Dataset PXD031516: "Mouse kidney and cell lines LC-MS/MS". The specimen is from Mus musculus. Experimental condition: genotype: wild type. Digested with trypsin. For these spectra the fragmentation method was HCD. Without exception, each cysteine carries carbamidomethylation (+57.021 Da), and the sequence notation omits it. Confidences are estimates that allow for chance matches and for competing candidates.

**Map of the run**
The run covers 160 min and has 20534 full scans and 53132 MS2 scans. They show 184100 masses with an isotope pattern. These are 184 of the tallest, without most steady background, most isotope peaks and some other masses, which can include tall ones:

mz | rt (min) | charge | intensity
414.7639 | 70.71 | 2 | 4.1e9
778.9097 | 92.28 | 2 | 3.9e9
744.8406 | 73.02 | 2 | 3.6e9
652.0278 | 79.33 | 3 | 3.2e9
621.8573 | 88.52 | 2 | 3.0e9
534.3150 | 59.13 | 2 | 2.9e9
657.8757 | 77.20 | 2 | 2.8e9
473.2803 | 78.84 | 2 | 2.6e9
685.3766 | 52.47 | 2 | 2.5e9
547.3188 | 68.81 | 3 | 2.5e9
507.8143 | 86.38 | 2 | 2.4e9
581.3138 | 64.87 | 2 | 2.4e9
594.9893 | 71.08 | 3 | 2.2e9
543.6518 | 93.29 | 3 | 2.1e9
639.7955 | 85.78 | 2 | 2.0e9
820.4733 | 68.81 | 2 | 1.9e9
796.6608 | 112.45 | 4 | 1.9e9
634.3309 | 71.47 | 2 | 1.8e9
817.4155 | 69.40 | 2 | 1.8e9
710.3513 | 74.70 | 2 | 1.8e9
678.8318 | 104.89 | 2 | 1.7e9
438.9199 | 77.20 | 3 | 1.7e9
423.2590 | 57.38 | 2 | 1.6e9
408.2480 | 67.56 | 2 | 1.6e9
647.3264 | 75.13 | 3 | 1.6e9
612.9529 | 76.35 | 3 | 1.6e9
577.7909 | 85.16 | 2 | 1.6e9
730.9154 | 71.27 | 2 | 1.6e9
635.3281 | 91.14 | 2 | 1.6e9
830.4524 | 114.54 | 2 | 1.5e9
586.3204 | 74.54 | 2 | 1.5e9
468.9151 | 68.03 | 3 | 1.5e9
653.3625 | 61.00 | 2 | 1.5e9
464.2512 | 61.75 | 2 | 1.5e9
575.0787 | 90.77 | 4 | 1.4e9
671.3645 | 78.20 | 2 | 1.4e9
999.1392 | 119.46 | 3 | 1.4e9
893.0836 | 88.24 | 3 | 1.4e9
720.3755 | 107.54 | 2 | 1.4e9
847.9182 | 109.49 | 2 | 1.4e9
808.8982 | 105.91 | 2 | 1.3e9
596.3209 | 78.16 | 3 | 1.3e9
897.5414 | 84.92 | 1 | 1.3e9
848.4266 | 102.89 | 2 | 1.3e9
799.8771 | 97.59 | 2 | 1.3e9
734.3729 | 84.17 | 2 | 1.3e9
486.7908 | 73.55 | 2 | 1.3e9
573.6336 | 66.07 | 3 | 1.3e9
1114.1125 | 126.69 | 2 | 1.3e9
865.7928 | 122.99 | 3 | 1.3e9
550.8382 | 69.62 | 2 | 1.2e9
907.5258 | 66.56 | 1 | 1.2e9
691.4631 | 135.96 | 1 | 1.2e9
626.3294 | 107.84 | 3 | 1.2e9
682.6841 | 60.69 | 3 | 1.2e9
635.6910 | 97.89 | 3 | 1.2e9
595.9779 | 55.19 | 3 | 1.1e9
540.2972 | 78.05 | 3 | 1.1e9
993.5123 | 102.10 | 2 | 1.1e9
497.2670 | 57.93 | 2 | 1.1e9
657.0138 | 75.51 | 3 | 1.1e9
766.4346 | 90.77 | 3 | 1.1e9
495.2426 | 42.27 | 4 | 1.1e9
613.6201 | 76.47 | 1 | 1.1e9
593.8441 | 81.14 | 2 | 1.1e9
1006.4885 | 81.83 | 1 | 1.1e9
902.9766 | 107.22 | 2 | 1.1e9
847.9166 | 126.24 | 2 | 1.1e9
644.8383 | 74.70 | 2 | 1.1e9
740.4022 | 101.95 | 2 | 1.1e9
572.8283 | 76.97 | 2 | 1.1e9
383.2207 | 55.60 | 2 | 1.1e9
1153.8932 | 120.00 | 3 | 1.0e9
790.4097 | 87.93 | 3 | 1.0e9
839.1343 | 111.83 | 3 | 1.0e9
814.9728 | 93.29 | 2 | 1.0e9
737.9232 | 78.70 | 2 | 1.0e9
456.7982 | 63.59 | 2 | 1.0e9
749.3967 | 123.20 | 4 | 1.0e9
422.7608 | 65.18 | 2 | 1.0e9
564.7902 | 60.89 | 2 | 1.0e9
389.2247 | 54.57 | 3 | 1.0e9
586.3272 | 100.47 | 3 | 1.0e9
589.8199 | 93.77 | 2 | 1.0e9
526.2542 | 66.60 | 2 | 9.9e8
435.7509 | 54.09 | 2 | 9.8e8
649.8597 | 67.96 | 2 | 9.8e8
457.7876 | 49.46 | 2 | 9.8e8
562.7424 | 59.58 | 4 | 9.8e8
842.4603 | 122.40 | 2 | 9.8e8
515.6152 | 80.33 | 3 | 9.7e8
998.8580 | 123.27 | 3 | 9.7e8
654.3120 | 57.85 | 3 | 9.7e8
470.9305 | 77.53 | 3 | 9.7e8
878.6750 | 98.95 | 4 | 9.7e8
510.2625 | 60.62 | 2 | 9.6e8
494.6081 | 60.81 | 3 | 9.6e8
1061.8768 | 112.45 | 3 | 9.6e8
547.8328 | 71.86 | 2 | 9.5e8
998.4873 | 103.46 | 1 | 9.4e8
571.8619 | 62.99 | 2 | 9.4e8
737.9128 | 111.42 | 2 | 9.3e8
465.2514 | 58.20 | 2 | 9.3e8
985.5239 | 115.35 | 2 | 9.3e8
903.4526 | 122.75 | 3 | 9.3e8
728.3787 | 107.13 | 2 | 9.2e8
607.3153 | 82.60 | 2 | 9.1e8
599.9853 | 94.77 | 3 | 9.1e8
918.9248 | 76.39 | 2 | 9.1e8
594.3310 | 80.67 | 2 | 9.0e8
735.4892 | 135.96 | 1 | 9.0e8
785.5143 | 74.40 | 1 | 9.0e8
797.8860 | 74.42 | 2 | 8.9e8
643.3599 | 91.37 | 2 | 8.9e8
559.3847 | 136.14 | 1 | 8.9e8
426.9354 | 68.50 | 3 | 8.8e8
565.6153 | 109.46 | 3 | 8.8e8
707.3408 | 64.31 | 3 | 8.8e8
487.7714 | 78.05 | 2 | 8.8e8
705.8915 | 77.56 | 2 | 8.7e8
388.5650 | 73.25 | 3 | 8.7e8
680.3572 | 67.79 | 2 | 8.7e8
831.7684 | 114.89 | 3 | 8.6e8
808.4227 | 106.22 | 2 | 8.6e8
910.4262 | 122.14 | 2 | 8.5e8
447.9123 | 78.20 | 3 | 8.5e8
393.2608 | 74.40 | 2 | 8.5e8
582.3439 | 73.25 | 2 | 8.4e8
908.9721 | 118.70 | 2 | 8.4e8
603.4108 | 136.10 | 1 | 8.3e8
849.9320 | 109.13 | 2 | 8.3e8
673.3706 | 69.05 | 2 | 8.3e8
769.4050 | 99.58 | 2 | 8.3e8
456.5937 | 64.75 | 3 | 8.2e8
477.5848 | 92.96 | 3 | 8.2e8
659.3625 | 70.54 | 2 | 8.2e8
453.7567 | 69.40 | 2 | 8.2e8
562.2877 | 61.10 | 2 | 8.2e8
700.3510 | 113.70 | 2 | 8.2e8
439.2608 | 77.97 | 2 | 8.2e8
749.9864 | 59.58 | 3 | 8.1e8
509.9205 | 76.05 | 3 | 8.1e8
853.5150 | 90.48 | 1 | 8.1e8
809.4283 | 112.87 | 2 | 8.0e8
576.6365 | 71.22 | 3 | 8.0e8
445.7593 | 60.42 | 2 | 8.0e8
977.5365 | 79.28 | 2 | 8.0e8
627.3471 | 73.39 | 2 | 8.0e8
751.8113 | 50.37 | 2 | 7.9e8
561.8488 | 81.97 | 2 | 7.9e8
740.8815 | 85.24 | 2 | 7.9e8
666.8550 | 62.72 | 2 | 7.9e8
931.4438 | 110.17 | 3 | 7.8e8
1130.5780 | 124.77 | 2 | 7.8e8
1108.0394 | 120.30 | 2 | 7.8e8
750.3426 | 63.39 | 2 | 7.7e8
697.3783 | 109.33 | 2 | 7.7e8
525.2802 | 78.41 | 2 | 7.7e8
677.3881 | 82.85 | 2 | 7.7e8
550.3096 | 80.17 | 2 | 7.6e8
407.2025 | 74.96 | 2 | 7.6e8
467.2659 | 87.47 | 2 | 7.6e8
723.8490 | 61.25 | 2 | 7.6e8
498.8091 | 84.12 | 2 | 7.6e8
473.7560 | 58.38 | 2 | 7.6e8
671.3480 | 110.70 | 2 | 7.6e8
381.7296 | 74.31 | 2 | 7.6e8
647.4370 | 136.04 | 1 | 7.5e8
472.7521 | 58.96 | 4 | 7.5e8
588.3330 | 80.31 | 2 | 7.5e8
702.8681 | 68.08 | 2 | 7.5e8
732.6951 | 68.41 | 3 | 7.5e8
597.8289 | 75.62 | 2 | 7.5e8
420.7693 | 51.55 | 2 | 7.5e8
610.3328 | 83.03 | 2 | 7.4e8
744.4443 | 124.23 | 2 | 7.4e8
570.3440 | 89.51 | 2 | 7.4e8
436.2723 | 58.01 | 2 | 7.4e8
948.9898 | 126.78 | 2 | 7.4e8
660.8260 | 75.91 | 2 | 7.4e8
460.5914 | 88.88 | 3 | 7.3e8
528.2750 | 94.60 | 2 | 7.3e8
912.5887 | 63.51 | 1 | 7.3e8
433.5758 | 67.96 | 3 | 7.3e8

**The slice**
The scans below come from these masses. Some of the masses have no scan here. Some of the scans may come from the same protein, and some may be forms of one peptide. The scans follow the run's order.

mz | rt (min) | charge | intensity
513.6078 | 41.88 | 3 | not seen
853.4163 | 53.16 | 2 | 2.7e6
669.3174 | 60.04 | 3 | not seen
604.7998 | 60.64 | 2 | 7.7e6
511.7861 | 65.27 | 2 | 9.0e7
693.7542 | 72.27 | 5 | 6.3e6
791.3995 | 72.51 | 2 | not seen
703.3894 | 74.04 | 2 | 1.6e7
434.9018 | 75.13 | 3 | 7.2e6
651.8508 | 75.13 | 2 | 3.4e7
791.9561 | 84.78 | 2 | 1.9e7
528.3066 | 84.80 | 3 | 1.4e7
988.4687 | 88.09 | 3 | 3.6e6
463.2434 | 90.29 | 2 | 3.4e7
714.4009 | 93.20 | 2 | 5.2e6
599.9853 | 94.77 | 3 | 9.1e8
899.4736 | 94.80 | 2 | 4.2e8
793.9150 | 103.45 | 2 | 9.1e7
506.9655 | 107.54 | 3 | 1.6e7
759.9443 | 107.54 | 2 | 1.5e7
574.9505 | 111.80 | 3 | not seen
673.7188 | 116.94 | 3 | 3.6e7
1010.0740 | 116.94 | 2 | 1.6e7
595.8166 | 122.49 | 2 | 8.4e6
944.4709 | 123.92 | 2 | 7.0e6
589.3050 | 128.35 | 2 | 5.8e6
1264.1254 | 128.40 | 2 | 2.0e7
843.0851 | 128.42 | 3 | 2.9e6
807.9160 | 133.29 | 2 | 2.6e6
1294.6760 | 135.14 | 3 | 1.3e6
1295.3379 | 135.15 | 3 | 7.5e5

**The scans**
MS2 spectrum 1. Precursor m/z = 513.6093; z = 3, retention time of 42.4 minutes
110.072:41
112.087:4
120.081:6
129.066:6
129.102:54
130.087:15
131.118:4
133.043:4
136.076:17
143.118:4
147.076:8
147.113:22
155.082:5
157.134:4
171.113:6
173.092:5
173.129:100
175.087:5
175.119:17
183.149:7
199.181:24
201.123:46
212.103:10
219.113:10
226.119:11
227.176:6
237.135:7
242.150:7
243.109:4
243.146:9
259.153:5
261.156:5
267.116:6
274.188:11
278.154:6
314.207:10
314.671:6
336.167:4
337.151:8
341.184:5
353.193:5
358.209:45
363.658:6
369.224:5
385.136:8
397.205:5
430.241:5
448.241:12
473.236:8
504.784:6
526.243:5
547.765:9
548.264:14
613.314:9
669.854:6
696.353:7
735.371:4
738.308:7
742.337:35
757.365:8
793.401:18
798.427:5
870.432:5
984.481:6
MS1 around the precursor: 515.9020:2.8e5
Putative peptide: SLLIQNKPGDDPNK [99%]
From: Nuclear pore complex protein Nup214 (Nup214, Q80U93)
Explained peaks: 147.113 [y1], 261.156 [y2], 358.209 [y3], 473.236 [y4], 742.337 [y7], 870.432 [y8], 984.481 [y9], 613.314 [y11++], 669.854 [y12++], 201.123 [b2], 314.207 [b3], 129.102 [y1-H2O], 130.087 [y1-NH3], 243.146 [y2-H2O], 341.184 [y3-NH3], 547.765 [y10-H2O++], 173.129 [a2], 155.082 [int(PG)], 199.181 [int(LL-CO)], 212.103 [int(PN)], 227.176 [int(LL)], 242.150 [int(IQ)], 243.109 [int(QN)], 385.136 [int(PGDD)]

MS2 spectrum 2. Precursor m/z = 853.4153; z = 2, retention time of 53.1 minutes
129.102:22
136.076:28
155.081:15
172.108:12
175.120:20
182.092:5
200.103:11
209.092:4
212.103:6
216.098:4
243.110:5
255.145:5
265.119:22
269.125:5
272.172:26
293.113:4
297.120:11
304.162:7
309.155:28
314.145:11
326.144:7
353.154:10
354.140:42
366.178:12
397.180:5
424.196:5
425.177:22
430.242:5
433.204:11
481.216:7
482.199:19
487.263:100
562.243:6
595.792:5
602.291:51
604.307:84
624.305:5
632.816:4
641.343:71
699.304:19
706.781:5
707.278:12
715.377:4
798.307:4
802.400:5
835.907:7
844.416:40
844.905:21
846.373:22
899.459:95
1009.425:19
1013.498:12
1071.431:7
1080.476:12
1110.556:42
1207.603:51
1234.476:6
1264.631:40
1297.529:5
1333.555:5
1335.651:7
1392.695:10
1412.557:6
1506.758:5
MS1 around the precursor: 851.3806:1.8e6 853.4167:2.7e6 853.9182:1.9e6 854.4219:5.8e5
Putative peptide: QAGGGAGPPNPSLN[Deamidated]GSAPR [99%]
From: SHC-transforming protein 1 (Shc1, P98083)
Explained peaks: 175.120 [y1], 272.172 [y2], 430.242 [y4], 487.263 [y5], 602.291 [y6], 715.377 [y7], 802.400 [y8], 899.459 [y9], 1013.498 [y10], 1110.556 [y11], 1207.603 [y12], 604.307 [y12++], 1264.631 [y13], 632.816 [y13++], 1335.651 [y14], 1392.695 [y15], 1506.758 [y17], 200.103 [b2], 314.145 [b4], 255.145 [y2-NH3], 595.792 [y12-NH3++], 624.305 [y13-NH3++], 182.092 [b2-H2O], 297.120 [b4-NH3], 353.154 [b5-H2O], 354.140 [b5-NH3], 424.196 [b6-H2O], 425.177 [b6-NH3], 481.216 [b7-H2O], 482.199 [b7-NH3], 172.108 [a2], 844.416 [prec-H2O++], 844.905 [prec-NH3++], 155.081 [int(GP)], 212.103 [int(PN)], 216.098 [int(GSA)], 243.110 [int(AGGG)], 309.155 [int(PPN)], 366.178 [int(GPPN)]

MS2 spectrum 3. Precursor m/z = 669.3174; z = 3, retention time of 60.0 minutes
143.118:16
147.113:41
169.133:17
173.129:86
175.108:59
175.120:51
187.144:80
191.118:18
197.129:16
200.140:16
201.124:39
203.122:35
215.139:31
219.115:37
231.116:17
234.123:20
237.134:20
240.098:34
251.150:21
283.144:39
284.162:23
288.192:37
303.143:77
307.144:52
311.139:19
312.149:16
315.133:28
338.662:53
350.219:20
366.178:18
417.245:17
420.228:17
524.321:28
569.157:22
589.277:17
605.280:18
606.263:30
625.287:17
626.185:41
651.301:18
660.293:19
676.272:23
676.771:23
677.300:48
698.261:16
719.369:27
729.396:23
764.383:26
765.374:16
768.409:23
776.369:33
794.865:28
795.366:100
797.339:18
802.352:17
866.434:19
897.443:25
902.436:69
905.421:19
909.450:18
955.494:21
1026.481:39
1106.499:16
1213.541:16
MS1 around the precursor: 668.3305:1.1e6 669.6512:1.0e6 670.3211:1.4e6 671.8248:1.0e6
Putative peptide: unidentified

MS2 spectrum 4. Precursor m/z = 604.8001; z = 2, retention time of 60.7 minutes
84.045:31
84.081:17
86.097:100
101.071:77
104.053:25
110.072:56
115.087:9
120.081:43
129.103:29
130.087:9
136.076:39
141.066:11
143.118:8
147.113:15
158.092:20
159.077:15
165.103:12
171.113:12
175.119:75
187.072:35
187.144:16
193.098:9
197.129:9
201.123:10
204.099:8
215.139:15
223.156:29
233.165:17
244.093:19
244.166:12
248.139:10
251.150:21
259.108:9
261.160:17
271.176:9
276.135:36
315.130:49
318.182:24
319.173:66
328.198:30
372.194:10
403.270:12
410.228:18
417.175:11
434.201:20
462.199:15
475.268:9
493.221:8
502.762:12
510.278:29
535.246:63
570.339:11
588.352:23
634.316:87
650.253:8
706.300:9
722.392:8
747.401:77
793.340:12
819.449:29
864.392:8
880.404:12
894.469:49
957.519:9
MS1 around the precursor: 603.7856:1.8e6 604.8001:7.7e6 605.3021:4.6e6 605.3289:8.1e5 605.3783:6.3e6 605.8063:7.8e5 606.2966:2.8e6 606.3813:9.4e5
Putative peptide: ADQFLVTDSGR [99%]
From: Nucleolar protein 11 (Nol11, Q8BJW5)
Explained peaks: 175.119 [y1], 319.173 [y3], 434.201 [y4], 535.246 [y5], 634.316 [y6], 747.401 [y7], 894.469 [y8], 187.072 [b2], 315.130 [b3], 462.199 [b4], 158.092 [y1-NH3], 417.175 [y4-NH3], 502.762 [y9-H2O++], 159.077 [a2], 201.123 [int(VT)], 233.165 [int(FL-CO)], 244.093 [int(DQ)], 248.139 [int(QF-CO)], 261.160 [int(FL)], 276.135 [int(QF)], 84.045 [immonium Q-NH3], 86.097 [immonium L/I], 101.071 [immonium Q], 120.081 [immonium F]

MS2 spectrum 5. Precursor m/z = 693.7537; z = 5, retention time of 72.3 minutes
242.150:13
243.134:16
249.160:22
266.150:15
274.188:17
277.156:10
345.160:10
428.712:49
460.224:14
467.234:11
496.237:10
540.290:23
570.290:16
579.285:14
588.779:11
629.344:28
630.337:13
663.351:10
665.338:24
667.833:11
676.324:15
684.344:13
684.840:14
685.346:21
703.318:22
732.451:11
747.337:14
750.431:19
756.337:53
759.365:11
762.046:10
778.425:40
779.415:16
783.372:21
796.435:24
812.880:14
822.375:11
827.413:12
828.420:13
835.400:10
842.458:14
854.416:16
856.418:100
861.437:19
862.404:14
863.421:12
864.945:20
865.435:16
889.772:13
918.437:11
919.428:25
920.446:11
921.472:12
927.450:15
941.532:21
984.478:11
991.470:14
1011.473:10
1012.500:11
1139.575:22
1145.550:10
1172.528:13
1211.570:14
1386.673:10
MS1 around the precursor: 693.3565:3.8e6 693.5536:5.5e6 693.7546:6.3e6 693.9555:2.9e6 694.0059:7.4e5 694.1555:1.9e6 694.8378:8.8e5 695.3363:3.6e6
Putative peptide: EGAARPTLPSAQMSSHLGATLPIGQHAAGDHEVR picked at isotope +2 [90%]
From: SHC-transforming protein 1 (Shc1, P98083)
Explained peaks: 274.188 [y2], 540.290 [y4], 783.372 [y7], 854.416 [y8], 991.470 [y9], 496.237 [y9++], 588.779 [y11++], 1386.673 [y13], 864.945 [y17++], 921.472 [y18++], 762.046 [y22+++], 828.420 [y24+++], 889.772 [y26+++], 927.450 [y27+++], 796.435 [b8], 684.840 [y13-H2O++], 685.346 [y13-NH3++], 827.413 [y16-H2O++], 856.418 [y17-NH3++], 467.234 [b5-H2O], 665.338 [b7-H2O], 778.425 [b8-H2O], 779.415 [b8-NH3], 242.150 [int(LGA)]

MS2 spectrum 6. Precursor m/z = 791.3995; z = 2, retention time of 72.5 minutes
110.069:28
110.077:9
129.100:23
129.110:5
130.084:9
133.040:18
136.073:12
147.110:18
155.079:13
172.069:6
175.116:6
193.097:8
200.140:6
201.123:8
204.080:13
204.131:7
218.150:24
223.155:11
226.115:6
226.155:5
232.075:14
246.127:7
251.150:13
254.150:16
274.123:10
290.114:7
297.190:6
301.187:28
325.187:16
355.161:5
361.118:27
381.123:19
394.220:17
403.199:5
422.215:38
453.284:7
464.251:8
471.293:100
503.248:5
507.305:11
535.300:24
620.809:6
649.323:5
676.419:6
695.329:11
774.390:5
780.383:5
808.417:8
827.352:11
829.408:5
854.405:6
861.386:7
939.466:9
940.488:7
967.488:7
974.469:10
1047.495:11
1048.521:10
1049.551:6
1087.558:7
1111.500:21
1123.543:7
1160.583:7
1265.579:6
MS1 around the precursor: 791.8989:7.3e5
Putative peptide: GNIHICLMGDPGVAK [99%]
From: DNA replication licensing factor MCM7 (Mcm7, Q61881)
Explained peaks: 218.150 [y2], 471.293 [y5], 774.390 [y8], 1047.495 [y10], 1160.583 [y11], 649.323 [y12++], 172.069 [b2], 422.215 [b4], 535.300 [b5], 695.329 [b6], 808.417 [b7], 1111.500 [b10], 1265.579 [b12], 200.140 [y2-H2O], 201.123 [y2-NH3], 394.220 [a4], 507.305 [a5], 223.155 [int(IH-CO)], 246.127 [int(IC-CO)], 251.150 [int(IH)], 254.150 [int(PGV)], 274.123 [int(IC)], 325.187 [int(PGVA)], 110.069 [immonium H]
Likely also present: CAEVTLEGQMYPGK, charge 2, m/z 791.86; its peaks: 232.075 [b2], 301.187 [y3], 361.118 [b3], 464.251 [y4], 1123.543 [y10]

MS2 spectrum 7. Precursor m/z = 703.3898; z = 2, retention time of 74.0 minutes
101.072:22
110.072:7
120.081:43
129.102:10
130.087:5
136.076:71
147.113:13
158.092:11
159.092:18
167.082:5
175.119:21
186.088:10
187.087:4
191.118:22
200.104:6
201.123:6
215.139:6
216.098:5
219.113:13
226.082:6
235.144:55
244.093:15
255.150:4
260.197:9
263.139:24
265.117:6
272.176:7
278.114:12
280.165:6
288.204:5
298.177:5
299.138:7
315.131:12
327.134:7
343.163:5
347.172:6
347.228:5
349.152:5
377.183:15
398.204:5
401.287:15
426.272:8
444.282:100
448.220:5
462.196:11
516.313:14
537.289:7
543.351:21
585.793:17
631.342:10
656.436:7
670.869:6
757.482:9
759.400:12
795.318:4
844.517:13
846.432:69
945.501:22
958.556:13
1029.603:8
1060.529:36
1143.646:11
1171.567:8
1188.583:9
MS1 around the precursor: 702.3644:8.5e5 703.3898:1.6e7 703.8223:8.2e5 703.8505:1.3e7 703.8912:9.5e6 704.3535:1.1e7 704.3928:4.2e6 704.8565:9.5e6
Putative peptide: VYNANSTIVPSLK [99%]
From: Aladin (Aaas, P58742)
Explained peaks: 147.113 [y1], 260.197 [y2], 347.228 [y3], 444.282 [y4], 543.351 [y5], 656.436 [y6], 757.482 [y7], 844.517 [y8], 958.556 [y9], 1029.603 [y10], 1143.646 [y11], 263.139 [b2], 377.183 [b3], 448.220 [b4], 129.102 [y1-H2O], 130.087 [y1-NH3], 426.272 [y4-H2O], 235.144 [a2], 158.092 [int(NA-CO)], 186.088 [int(NA)], 201.123 [int(SL)], 215.139 [int(TI)], 278.114 [int(YN)], 280.165 [int(PSL-H2O)], 298.177 [int(PSL)], 349.152 [int(YNA)], 136.076 [immonium Y]
Likely also present: FAQDVSQDDLIR, charge 2, m/z 703.85; its peaks: 175.119 [y1], 219.113 [b2], 288.204 [y2], 347.172 [b3], 401.287 [y3], 462.196 [b4], 516.313 [y4], 631.342 [y5], 759.400 [y6], 846.432 [y7], 945.501 [y8], 1060.529 [y9], 1188.583 [y10]

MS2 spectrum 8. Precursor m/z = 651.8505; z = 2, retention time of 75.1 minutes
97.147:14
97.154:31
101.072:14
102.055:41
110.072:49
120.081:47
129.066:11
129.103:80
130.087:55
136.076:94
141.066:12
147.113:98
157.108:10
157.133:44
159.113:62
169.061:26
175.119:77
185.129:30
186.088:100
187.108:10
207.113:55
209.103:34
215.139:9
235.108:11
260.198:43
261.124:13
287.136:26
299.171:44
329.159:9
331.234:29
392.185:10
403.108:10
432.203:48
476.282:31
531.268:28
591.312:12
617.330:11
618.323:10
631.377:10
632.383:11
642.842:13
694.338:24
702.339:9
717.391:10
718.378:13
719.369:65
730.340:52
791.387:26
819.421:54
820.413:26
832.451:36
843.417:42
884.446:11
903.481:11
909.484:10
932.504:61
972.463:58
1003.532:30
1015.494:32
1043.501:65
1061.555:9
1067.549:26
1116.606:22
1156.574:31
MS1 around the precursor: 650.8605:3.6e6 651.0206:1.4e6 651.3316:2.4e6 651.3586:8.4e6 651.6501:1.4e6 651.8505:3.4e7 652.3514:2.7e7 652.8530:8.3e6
Putative peptide: RDLSEELEALK [99%]
From: Myosin-10 (Myh10, Q61879)
Explained peaks: 147.113 [y1], 260.198 [y2], 331.234 [y3], 730.340 [b6], 843.417 [b7], 972.463 [b8], 1043.501 [b9], 1156.574 [b10], 129.103 [y1-H2O], 130.087 [y1-NH3], 702.339 [a6], 642.842 [prec-H2O++], 102.055 [immonium E]

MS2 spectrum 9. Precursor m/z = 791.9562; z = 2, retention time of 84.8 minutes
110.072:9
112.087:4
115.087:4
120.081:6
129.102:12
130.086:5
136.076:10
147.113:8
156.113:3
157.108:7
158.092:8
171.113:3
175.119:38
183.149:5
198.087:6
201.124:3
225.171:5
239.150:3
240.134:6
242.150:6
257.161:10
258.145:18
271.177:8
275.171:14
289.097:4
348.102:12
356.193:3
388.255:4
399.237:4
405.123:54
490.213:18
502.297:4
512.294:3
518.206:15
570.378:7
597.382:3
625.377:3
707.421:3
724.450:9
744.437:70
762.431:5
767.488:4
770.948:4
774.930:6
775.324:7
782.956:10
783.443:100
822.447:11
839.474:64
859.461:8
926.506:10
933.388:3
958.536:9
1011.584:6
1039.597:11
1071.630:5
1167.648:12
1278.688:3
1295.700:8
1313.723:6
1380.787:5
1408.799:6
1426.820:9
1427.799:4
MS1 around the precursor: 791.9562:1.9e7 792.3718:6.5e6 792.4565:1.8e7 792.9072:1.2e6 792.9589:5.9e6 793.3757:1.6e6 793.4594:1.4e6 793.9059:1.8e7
Putative peptide: RLNQLVDSLQQLR [99%]
From: Nuclear pore complex protein Nup214 (Nup214, Q80U93)
Explained peaks: 175.119 [y1], 744.437 [y6], 859.461 [y7], 958.536 [y8], 1071.630 [y9], 1313.723 [y11], 1426.820 [y12], 512.294 [b4], 625.377 [b5], 724.450 [b6], 839.474 [b7], 926.506 [b8], 1039.597 [b9], 1167.648 [b10], 1295.700 [b11], 1408.799 [b12], 157.108 [y1-H2O], 158.092 [y1-NH3], 271.177 [y2-NH3], 399.237 [y3-NH3], 707.421 [b6-NH3], 822.447 [b7-NH3], 1278.688 [b11-NH3], 597.382 [a5], 782.956 [prec-H2O++], 783.443 [prec-NH3++], 201.124 [int(SL)], 242.150 [int(QL)], 356.193 [int(LNQ)], 112.087 [immonium R-NH3]

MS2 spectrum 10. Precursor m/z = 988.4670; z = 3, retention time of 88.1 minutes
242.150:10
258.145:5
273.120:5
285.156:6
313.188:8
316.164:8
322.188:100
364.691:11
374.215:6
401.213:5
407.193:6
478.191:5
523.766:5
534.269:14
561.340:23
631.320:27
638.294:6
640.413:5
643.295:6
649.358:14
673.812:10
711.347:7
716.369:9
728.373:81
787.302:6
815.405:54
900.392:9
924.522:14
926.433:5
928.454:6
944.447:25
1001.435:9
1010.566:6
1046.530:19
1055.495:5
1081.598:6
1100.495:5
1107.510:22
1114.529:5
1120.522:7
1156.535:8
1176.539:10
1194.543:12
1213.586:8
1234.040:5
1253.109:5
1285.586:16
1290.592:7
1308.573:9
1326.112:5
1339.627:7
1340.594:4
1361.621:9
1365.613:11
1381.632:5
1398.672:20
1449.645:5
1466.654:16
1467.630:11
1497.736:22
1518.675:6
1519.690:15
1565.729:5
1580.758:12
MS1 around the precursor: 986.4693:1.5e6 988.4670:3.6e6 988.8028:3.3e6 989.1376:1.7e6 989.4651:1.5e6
Putative peptide: GQVTLYEHNNELVTGNSYESPPPDFR [99%]
From: Aladin (Aaas, P58742)
Explained peaks: 322.188 [y2], 534.269 [y4], 631.320 [y5], 316.164 [y5++], 728.373 [y6], 364.691 [y6++], 815.405 [y7], 944.447 [y8], 1107.510 [y9], 1194.543 [y10], 1365.613 [y12], 1466.654 [y13], 1565.729 [y14], 285.156 [b3], 928.454 [b8], 1156.535 [b10], 1285.586 [b11], 643.295 [b11++], 1398.672 [b12], 1497.736 [b13], 711.347 [y6-NH3], 926.433 [y8-H2O], 1176.539 [y10-H2O], 1381.632 [b12-NH3], 1580.758 [b14-H2O], 258.145 [int(VTG)], 273.120 [int(TGN)], 407.193 [int(PPPD)]

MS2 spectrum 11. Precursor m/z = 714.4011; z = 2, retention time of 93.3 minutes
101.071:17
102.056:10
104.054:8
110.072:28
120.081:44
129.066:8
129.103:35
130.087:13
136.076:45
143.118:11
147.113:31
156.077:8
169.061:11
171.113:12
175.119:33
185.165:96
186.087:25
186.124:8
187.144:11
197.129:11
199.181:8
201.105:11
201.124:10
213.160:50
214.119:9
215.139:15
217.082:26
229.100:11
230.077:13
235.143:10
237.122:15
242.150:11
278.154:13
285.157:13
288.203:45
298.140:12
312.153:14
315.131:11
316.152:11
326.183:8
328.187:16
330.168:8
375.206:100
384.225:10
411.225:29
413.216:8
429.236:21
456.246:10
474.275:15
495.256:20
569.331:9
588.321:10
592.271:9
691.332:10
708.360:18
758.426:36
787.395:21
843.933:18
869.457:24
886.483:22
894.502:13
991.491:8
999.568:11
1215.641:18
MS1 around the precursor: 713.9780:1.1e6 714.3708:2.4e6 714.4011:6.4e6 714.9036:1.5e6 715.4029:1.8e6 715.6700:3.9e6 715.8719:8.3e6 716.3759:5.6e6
Putative peptide: IVDTIQGLNVPMK [99%]
From: Nuclear pore complex protein Nup214 (Nup214, Q80U93)
Explained peaks: 147.113 [y1], 278.154 [y2], 375.206 [y3], 474.275 [y4], 588.321 [y5], 758.426 [y7], 886.483 [y8], 999.568 [y9], 1215.641 [y11], 213.160 [b2], 328.187 [b3], 429.236 [b4], 129.103 [y1-H2O], 130.087 [y1-NH3], 869.457 [y8-NH3], 411.225 [b4-H2O], 185.165 [a2], 143.118 [int(GL-CO)], 171.113 [int(GL)], 186.087 [int(QG)], 186.124 [int(NV-CO)], 187.144 [int(TI-CO)], 197.129 [int(VP)], 201.105 [int(PM-CO)], 214.119 [int(NV)], 215.139 [int(TI)], 217.082 [int(DT)], 229.100 [int(PM)], 242.150 [int(IQ)], 285.157 [int(GLN)], 298.140 [int(VDT-H2O)], 316.152 [int(VDT)], 330.168 [int(DTI)], 384.225 [int(GLNV)], 413.216 [int(QGLN)], 101.071 [immonium Q], 104.054 [immonium M]

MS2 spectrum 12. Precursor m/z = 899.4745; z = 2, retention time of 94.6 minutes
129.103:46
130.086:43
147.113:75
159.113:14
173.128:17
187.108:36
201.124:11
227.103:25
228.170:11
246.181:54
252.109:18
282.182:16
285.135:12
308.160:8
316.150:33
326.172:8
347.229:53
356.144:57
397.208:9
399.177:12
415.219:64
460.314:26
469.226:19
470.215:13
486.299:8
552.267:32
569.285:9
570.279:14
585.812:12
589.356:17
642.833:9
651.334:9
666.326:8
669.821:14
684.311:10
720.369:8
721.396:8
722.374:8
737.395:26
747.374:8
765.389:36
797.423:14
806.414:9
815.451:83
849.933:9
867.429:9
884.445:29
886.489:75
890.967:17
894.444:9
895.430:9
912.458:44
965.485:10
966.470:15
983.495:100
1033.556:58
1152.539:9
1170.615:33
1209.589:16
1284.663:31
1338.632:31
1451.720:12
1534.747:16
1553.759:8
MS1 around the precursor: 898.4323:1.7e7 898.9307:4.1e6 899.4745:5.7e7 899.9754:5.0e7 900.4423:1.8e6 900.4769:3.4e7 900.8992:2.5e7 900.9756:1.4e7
Putative peptide: VSLDVNHFAPEELTVK [99%]
From: Heat shock protein beta-1 (Hspb1, P14602)
Explained peaks: 147.113 [y1], 246.181 [y2], 347.229 [y3], 460.314 [y4], 589.356 [y5], 815.451 [y7], 886.489 [y8], 1033.556 [y9], 1170.615 [y10], 585.812 [y10++], 1284.663 [y11], 642.833 [y11++], 849.933 [y15++], 187.108 [b2], 415.219 [b4], 765.389 [b7], 912.458 [b8], 983.495 [b9], 1209.589 [b11], 1338.632 [b12], 669.821 [b12++], 1451.720 [b13], 129.103 [y1-H2O], 130.086 [y1-NH3], 228.170 [y2-H2O], 797.423 [y14-H2O++], 282.182 [b3-H2O], 397.208 [b4-H2O], 747.374 [b7-H2O], 894.444 [b8-H2O], 895.430 [b8-NH3], 965.485 [b9-H2O], 966.470 [b9-NH3], 1534.747 [b14-H2O], 159.113 [a2], 737.395 [a7], 890.967 [prec-NH3++], 173.128 [int(SL-CO)], 201.124 [int(SL)], 227.103 [int(PE)], 252.109 [int(NH)], 285.135 [int(HF)], 316.150 [int(SLD)], 356.144 [int(PEE)], 399.177 [int(NHF)], 469.226 [int(PEEL)], 470.215 [int(NHFA)], 570.279 [int(PEELT)]

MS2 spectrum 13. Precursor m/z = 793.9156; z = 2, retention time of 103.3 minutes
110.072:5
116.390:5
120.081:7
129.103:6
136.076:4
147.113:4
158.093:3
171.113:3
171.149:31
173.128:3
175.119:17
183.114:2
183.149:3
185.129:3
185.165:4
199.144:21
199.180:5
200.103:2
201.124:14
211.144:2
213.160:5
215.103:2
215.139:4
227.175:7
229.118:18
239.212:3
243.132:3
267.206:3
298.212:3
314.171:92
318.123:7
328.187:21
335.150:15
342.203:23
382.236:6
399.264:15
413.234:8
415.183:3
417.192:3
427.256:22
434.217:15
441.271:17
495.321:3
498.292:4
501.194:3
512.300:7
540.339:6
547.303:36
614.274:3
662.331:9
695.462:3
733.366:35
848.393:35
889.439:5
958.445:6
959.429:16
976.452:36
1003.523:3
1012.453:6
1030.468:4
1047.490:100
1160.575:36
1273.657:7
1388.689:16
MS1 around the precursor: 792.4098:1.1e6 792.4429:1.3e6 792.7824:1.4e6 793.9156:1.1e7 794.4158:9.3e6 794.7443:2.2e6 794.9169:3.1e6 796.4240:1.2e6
Putative peptide: VVDLLAQDADIVCR [99%]
From: Adenylosuccinate synthetase isozyme 2 (Adss2, P46664)
Explained peaks: 175.119 [y1], 335.150 [y2], 434.217 [y3], 547.303 [y4], 662.331 [y5], 733.366 [y6], 848.393 [y7], 976.452 [y8], 1047.490 [y9], 1160.575 [y10], 1273.657 [y11], 1388.689 [y12], 199.144 [b2], 314.171 [b3], 427.256 [b4], 540.339 [b5], 158.093 [y1-NH3], 318.123 [y2-NH3], 417.192 [y3-NH3], 958.445 [y8-H2O], 959.429 [y8-NH3], 1030.468 [y9-NH3], 171.149 [a2], 185.129 [int(LA)], 185.165 [int(IV-CO)], 199.180 [int(LL-CO)], 200.103 [int(AQ)], 201.124 [int(DL-CO)], 213.160 [int(IV)], 215.103 [int(VD)], 227.175 [int(LL)], 229.118 [int(DL)], 298.212 [int(LLA)], 328.187 [int(VDL)], 342.203 [int(DLL)], 415.183 [int(DADI)], 441.271 [int(VDLL)]

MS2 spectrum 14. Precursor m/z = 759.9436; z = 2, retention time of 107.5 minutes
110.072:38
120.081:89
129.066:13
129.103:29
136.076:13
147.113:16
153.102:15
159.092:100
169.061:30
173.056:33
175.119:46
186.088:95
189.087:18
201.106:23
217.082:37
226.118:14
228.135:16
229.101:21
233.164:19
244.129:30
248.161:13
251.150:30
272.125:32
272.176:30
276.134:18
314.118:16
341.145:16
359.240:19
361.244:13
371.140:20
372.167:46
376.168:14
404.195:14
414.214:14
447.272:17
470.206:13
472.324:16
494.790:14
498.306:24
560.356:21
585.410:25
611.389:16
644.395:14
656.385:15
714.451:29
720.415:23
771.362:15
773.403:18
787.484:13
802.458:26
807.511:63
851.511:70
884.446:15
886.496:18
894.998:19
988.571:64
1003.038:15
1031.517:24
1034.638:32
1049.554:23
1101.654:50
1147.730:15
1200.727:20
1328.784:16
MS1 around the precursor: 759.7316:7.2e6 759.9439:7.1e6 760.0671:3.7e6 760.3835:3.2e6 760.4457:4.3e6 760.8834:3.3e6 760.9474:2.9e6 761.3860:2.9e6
Putative peptide: GQWINLPVLHLTK [99%]
From: Aladin (Aaas, P58742)
Explained peaks: 147.113 [y1], 248.161 [y2], 361.244 [y3], 498.306 [y4], 611.389 [y5], 807.511 [y7], 1034.638 [y9], 1147.730 [y10], 186.088 [b2], 372.167 [b3], 129.103 [y1-H2O], 169.061 [b2-NH3], 414.214 [int(WIN)], 447.272 [int(PVLH)], 560.356 [int(PVLHL)], 110.072 [immonium H], 159.092 [immonium W]
Likely also present: DGVSEGQFQQVLHHELLAIR, charge 3, m/z 759.40; its peaks: 173.056 [b2], 175.119 [y1], 272.125 [b3], 359.240 [y3], 472.324 [y4], 585.410 [y5], 714.451 [y6], 851.511 [y7], 988.571 [y8], 1101.654 [y9], 1200.727 [y10], 1328.784 [y11]

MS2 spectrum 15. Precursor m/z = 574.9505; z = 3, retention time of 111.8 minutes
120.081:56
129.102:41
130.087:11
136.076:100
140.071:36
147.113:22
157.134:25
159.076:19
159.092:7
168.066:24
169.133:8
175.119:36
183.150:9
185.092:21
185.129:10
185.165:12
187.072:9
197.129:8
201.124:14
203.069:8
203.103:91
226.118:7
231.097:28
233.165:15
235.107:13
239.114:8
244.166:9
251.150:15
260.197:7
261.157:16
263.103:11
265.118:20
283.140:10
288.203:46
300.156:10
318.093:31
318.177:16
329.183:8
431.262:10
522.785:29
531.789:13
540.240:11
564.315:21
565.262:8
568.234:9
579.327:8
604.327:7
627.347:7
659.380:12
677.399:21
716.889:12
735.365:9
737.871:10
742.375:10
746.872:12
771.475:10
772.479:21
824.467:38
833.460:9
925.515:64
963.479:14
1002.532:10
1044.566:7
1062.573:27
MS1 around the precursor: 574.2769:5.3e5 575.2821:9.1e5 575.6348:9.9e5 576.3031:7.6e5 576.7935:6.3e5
Putative peptide: TESDDLHTFLFEIR [99%]
From: Nuclear pore complex protein Nup214 (Nup214, Q80U93)
Explained peaks: 175.119 [y1], 288.203 [y2], 564.315 [y4], 677.399 [y5], 824.467 [y6], 925.515 [y7], 1062.573 [y8], 531.789 [y8++], 746.872 [y12++], 231.097 [b2], 1044.566 [y8-H2O], 522.785 [y8-H2O++], 579.327 [y9-H2O++], 737.871 [y12-H2O++], 203.103 [a2], 239.114 [int(HT)], 251.150 [int(LH)], 318.093 [int(SDD)], 120.081 [immonium F]
Likely also present: AIDLMNALMR, charge 2, m/z 574.30; its peaks: 185.129 [b2], 300.156 [b3], 604.327 [y5], 735.365 [y6], 963.479 [y8]

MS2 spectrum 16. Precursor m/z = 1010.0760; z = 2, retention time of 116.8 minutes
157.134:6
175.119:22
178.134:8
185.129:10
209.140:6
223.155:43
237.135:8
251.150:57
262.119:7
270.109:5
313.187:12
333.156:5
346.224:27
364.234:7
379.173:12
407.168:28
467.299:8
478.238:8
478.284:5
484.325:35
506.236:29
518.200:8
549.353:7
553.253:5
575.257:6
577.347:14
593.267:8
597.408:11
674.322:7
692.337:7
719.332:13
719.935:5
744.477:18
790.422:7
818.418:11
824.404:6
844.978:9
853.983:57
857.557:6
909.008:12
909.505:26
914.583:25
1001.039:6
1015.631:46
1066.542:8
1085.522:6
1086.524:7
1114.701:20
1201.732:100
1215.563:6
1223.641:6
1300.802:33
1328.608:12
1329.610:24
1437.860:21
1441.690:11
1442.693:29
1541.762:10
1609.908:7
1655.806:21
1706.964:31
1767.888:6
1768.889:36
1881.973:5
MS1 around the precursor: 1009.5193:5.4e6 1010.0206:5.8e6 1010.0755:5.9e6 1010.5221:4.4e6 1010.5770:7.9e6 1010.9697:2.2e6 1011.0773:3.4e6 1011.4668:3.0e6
Putative peptide: IAQPGDHVSVTGIFLPVLR [99%]
From: DNA replication licensing factor MCM7 (Mcm7, Q61881)
Explained peaks: 175.119 [y1], 484.325 [y4], 597.408 [y5], 744.477 [y6], 857.557 [y7], 914.583 [y8], 1015.631 [y9], 1114.701 [y10], 1201.732 [y11], 1300.802 [y12], 1437.860 [y13], 1609.908 [y15], 1706.964 [y16], 853.983 [y16++], 185.129 [b2], 313.187 [b3], 818.418 [b8], 467.299 [y4-NH3], 844.978 [y16-H2O++], 909.008 [y17-H2O++], 909.505 [y17-NH3++], 157.134 [a2], 790.422 [a8], 209.140 [int(HV-CO)], 237.135 [int(HV)], 270.109 [int(PGD)], 407.168 [int(PGDH)], 506.236 [int(PGDHV)], 593.267 [int(PGDHVS)]

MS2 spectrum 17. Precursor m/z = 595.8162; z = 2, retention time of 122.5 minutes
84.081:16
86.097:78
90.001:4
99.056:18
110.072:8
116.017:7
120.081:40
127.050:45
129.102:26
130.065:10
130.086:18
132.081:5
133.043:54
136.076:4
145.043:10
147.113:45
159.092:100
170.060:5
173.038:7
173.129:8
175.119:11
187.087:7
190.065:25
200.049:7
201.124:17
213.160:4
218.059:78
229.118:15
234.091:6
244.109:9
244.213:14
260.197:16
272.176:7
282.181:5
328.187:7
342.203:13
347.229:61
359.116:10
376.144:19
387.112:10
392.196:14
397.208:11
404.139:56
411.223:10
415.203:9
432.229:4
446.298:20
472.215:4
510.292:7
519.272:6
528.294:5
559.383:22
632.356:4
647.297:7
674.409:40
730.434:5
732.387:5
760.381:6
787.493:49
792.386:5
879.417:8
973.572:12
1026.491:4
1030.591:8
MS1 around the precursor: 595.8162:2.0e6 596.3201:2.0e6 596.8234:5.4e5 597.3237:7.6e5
Putative peptide: CGWLDLVSLK [99%]
From: Adenylosuccinate synthetase isozyme 2 (Adss2, P46664)
Explained peaks: 147.113 [y1], 260.197 [y2], 347.229 [y3], 446.298 [y4], 559.383 [y5], 674.409 [y6], 787.493 [y7], 973.572 [y8], 1030.591 [y9], 218.059 [b2], 404.139 [b3], 129.102 [y1-H2O], 130.086 [y1-NH3], 200.049 [b2-H2O], 133.043 [a1], 190.065 [a2], 376.144 [a3], 173.129 [int(SL-CO)], 201.124 [int(SL)], 213.160 [int(LV)], 229.118 [int(LD)], 244.109 [int(GW)], 328.187 [int(DLV)], 342.203 [int(LDL)], 84.081 [immonium K-NH3], 86.097 [immonium L/I], 159.092 [immonium W]

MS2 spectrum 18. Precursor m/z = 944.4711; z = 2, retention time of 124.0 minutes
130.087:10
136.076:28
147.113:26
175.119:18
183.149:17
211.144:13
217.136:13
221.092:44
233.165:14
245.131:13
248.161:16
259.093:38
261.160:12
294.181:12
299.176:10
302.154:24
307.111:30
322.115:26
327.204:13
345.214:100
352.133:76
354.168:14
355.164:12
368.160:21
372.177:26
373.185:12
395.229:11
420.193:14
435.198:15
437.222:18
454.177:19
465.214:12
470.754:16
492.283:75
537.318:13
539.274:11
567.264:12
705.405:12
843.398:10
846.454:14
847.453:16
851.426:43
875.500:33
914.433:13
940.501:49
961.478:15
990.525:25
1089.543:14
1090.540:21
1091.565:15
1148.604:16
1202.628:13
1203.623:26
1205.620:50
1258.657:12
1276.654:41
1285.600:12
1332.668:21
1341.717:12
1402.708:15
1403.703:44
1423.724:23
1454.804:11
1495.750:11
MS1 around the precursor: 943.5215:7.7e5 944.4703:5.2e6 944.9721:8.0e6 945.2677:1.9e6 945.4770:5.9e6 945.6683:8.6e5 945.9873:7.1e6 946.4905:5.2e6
Putative peptide: YGMLFAGGTN[Deamidated]GLNVFPTK [99%]
From: Nuclear pore complex protein Nup214 (Nup214, Q80U93)
Explained peaks: 147.113 [y1], 248.161 [y2], 345.214 [y3], 492.283 [y4], 875.500 [y8], 990.525 [y9], 1091.565 [y10], 1148.604 [y11], 1205.620 [y12], 1276.654 [y13], 1423.724 [y14], 221.092 [b2], 352.133 [b3], 465.214 [b4], 130.087 [y1-NH3], 327.204 [y3-H2O], 437.222 [a4], 217.136 [int(ML-CO)], 233.165 [int(LF-CO)], 245.131 [int(ML)], 261.160 [int(LF)], 302.154 [int(GML)], 136.076 [immonium Y]

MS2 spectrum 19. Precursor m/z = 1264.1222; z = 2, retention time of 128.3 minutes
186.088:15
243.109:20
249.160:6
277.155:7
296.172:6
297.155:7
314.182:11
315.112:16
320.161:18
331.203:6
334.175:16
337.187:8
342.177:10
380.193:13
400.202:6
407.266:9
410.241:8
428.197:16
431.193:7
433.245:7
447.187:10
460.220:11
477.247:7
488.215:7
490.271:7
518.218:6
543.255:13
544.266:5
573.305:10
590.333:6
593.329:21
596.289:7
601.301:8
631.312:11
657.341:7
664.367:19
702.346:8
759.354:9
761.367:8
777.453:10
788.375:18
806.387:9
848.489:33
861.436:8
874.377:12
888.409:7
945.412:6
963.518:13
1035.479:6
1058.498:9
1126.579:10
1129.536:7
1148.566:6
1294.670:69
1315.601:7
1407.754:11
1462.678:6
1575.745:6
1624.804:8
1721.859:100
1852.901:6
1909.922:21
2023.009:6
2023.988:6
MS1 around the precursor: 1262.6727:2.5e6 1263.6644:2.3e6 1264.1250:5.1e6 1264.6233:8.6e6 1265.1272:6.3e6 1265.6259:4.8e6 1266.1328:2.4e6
Putative peptide: GQGVYLGMPGCLPAYDALAGEFIK [99%]
From: Endoplasmic reticulum resident protein 29 (Erp29, P57759)
Explained peaks: 407.266 [y3], 593.329 [y5], 664.367 [y6], 777.453 [y7], 848.489 [y8], 963.518 [y9], 1126.579 [y10], 1294.670 [y12], 1407.754 [y13], 1624.804 [y15], 1721.859 [y16], 861.436 [y16++], 1852.901 [y17], 1909.922 [y18], 2023.009 [y19], 186.088 [b2], 243.109 [b3], 342.177 [b4], 806.387 [b8], 488.215 [b5-NH3], 601.301 [b6-NH3], 657.341 [b7-H2O], 788.375 [b8-H2O], 314.182 [a4], 249.160 [int(YL-CO)], 277.155 [int(YL)], 315.112 [int(PGC)], 320.161 [int(GVY)], 334.175 [int(YLG)], 428.197 [int(PGCL)], 433.245 [int(GVYL)], 447.187 [int(PAYD)], 596.289 [int(PGCLPA)], 631.312 [int(PAYDAL)]

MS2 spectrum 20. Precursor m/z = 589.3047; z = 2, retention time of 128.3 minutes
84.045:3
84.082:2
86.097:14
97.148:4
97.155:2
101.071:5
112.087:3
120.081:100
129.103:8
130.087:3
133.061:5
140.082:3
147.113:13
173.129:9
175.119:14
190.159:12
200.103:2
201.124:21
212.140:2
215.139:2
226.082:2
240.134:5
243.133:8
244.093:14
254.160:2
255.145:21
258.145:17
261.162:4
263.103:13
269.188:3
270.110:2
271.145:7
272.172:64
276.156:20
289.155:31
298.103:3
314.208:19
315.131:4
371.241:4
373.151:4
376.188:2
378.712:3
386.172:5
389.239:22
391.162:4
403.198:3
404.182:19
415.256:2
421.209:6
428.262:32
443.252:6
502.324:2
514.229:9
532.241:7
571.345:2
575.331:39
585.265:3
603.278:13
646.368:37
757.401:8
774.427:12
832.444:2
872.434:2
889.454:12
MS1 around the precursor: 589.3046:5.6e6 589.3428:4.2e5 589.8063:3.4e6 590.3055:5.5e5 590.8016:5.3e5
Putative peptide: [Formyl]-LFDQAFGVPR [85%] / something unlisted [15%]
From: Heat shock protein beta-1 (Hspb1, P14602)
Explained peaks: 175.119 [y1], 272.172 [y2], 371.241 [y3], 428.262 [y4], 575.331 [y5], 646.368 [y6], 774.427 [y7], 889.454 [y8], 289.155 [b2], 404.182 [b3], 532.241 [b4], 603.278 [b5], 254.160 [y2-H2O], 255.145 [y2-NH3], 757.401 [y7-NH3], 872.434 [y8-NH3], 271.145 [b2-H2O], 386.172 [b3-H2O], 514.229 [b4-H2O], 585.265 [b5-H2O], 261.162 [a2], 376.188 [a3], 200.103 [int(QA)], 244.093 [int(DQ)], 263.103 [int(FD)], 315.131 [int(DQA)], 391.162 [int(FDQ)], 84.045 [immonium Q-NH3], 86.097 [immonium L/I], 101.071 [immonium Q], 112.087 [immonium R-NH3], 120.081 [immonium F]

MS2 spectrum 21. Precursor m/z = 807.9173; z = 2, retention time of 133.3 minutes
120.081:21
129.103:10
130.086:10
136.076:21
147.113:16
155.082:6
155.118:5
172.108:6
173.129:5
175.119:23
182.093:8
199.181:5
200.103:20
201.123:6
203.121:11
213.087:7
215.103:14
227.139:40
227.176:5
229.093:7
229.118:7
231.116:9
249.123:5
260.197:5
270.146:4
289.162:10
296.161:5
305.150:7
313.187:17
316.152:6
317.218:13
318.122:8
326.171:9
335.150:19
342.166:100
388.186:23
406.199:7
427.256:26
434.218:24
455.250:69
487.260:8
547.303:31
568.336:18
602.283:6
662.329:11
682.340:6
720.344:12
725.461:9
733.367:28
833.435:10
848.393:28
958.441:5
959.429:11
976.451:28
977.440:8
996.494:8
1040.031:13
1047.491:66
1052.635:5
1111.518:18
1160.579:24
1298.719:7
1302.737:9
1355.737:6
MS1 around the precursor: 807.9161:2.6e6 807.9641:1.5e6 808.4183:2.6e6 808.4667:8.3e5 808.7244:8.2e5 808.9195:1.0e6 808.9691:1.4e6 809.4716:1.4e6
Compared with scan 13, the neutral mass is about 28.00 Da heavier. The peaks in common include that scan's y3, y4, y5, y6, y7, y8, y9 and y10. Moved by the same mass: that scan's b3 to 342.166, b4 to 455.250, b5 to 568.336.
Putative peptide: [Formyl]-VVDLLAQDADIVCR [90%]
From: Adenylosuccinate synthetase isozyme 2 (Adss2, P46664)
Explained peaks: 175.119 [y1], 335.150 [y2], 434.218 [y3], 547.303 [y4], 662.329 [y5], 733.367 [y6], 848.393 [y7], 976.451 [y8], 1047.491 [y9], 1160.579 [y10], 227.139 [b2], 342.166 [b3], 455.250 [b4], 568.336 [b5], 318.122 [y2-NH3], 958.441 [y8-H2O], 959.429 [y8-NH3], 427.256 [a4], 172.108 [int(AQ-CO)], 199.181 [int(LL-CO)], 200.103 [int(AQ)], 201.123 [int(DL-CO)], 215.103 [int(VD)], 227.176 [int(LL)], 229.118 [int(DL)], 313.187 [int(LAQ)]

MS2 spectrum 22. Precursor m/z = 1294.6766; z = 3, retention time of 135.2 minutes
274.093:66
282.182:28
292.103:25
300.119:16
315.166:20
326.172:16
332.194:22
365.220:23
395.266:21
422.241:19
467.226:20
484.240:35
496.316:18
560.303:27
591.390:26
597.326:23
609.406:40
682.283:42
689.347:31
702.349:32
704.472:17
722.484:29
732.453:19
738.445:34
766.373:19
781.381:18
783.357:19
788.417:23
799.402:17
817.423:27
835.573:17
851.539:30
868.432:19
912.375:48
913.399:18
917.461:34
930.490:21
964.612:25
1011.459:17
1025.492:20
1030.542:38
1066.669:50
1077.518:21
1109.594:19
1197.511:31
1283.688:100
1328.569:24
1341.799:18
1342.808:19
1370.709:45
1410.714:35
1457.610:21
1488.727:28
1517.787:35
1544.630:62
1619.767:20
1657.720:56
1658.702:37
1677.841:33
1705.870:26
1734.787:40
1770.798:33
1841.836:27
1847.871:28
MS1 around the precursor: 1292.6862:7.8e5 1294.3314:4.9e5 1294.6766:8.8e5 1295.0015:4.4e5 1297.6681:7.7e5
Putative peptide: LLPAITLLEPVEGEAAEELSQCFSPGVIEVEEVQGK picked at isotope +1 [90%]
From: DNA-directed RNA polymerases I and III subunit RPAC1 (Polr1c, P52432)
Explained peaks: 332.194 [y3], 560.303 [y5], 689.347 [y6], 788.417 [y7], 917.461 [y8], 1030.542 [y9], 1283.688 [y12], 1370.709 [y13], 1517.787 [y14], 395.266 [b4], 722.484 [b7], 835.573 [b8], 964.612 [b9], 315.166 [y3-NH3], 591.390 [b6-H2O], 704.472 [b7-H2O], 282.182 [int(LPA)], 326.172 [int(EPV)], 496.316 [int(PAITL)]

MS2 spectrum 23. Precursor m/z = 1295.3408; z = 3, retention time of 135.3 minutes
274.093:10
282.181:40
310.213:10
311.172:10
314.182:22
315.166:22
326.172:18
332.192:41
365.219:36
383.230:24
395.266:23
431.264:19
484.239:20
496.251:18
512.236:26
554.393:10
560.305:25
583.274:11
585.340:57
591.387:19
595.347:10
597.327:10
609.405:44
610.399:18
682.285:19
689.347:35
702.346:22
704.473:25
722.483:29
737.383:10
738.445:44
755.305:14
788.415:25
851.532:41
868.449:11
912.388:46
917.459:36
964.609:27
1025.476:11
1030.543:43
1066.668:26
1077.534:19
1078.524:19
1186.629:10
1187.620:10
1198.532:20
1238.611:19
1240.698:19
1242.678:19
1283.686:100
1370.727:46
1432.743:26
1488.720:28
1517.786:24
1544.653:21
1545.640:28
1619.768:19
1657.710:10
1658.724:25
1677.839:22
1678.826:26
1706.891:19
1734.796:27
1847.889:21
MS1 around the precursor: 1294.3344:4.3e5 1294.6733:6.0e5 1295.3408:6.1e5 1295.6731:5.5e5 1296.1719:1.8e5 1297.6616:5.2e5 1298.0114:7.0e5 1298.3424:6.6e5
Putative peptide: LLPAITLLEPVEGEAAEELSQCFSPGVIEVEEVQGK picked at isotope +3 [90%]
From: DNA-directed RNA polymerases I and III subunit RPAC1 (Polr1c, P52432)
Explained peaks: 332.192 [y3], 431.264 [y4], 560.305 [y5], 689.347 [y6], 788.415 [y7], 917.459 [y8], 1030.543 [y9], 1186.629 [y11], 1283.686 [y12], 1370.727 [y13], 1517.786 [y14], 395.266 [b4], 722.483 [b7], 964.609 [b9], 314.182 [y3-H2O], 315.166 [y3-NH3], 591.387 [b6-H2O], 704.473 [b7-H2O], 282.181 [int(LPA)], 326.172 [int(EPV)], 383.230 [int(PAIT)], 512.236 [int(PVEGE)], 583.274 [int(PVEGEA)], 595.347 [int(PGVIEV)]

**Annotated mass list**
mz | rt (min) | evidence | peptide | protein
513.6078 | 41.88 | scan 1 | SLLIQNKPGDDPNK | Nup214
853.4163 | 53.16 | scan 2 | QAGGGAGPPNPSLN[Deamidated]GSAPR | Shc1
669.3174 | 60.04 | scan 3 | unassigned | -
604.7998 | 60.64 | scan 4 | ADQFLVTDSGR | Nol11
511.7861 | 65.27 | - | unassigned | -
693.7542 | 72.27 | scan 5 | EGAARPTLPSAQMSSHLGATLPIGQHAAGDHEVR picked at isotope +2 | Shc1
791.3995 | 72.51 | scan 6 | GNIHICLMGDPGVAK | Mcm7
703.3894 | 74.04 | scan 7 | VYNANSTIVPSLK | Aaas
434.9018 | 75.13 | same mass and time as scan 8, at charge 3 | RDLSEELEALK | Myh10
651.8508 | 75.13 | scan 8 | RDLSEELEALK | Myh10
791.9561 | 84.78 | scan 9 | RLNQLVDSLQQLR | Nup214
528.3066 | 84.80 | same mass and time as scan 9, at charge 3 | RLNQLVDSLQQLR | Nup214
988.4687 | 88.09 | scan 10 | GQVTLYEHNNELVTGNSYESPPPDFR | Aaas
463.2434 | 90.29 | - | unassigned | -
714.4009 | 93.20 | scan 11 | IVDTIQGLNVPMK | Nup214
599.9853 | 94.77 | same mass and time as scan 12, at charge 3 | VSLDVNHFAPEELTVK | Hspb1
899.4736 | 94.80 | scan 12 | VSLDVNHFAPEELTVK | Hspb1
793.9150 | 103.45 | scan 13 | VVDLLAQDADIVCR | Adss2
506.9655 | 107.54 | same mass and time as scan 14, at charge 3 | GQWINLPVLHLTK | Aaas
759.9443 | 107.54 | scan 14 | GQWINLPVLHLTK | Aaas
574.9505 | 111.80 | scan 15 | TESDDLHTFLFEIR | Nup214
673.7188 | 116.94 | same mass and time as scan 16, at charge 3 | IAQPGDHVSVTGIFLPVLR | Mcm7
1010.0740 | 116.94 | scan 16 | IAQPGDHVSVTGIFLPVLR | Mcm7
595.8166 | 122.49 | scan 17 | CGWLDLVSLK | Adss2
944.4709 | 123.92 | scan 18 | YGMLFAGGTN[Deamidated]GLNVFPTK | Nup214
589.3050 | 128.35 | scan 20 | [Formyl]-LFDQAFGVPR | Hspb1
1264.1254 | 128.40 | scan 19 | GQGVYLGMPGCLPAYDALAGEFIK | Erp29
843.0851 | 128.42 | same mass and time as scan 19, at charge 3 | GQGVYLGMPGCLPAYDALAGEFIK | Erp29
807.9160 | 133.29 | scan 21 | [Formyl]-VVDLLAQDADIVCR | Adss2
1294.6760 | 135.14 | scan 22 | LLPAITLLEPVEGEAAEELSQCFSPGVIEVEEVQGK picked at isotope +1 | Polr1c
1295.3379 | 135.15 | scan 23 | LLPAITLLEPVEGEAAEELSQCFSPGVIEVEEVQGK picked at isotope +3 | Polr1c

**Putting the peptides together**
- Scans 1, 9, 11, 15 and 18: 5 peptides of Nuclear pore complex protein Nup214 (Nup214, Q80U93). These scans cover residues 48-92, 736-749 and 868-880 of its 2085 residues.
- Scans 2 and 5: 2 peptides of SHC-transforming protein 1 (Shc1, P98083). These scans cover residues 370-403 and 434-452 of its 579 residues.
- Scans 6 and 16: 2 peptides of DNA replication licensing factor MCM7 (Mcm7, Q61881). These scans cover residues 264-282 and 373-387 of its 719 residues.
- Scans 7, 10 and 14: 3 peptides of Aladin (Aaas, P58742). These scans cover residues 14-52 and 177-189 of its 546 residues.
- Scans 12 and 20: 2 peptides of Heat shock protein beta-1 (Hspb1, P14602). These scans cover residues 29-38 and 101-116 of its 209 residues.
- Scans 13, 17 and 21: 2 peptides of Adenylosuccinate synthetase isozyme 2 (Adss2, P46664). These scans cover residues 46-59 and 338-347 of its 456 residues.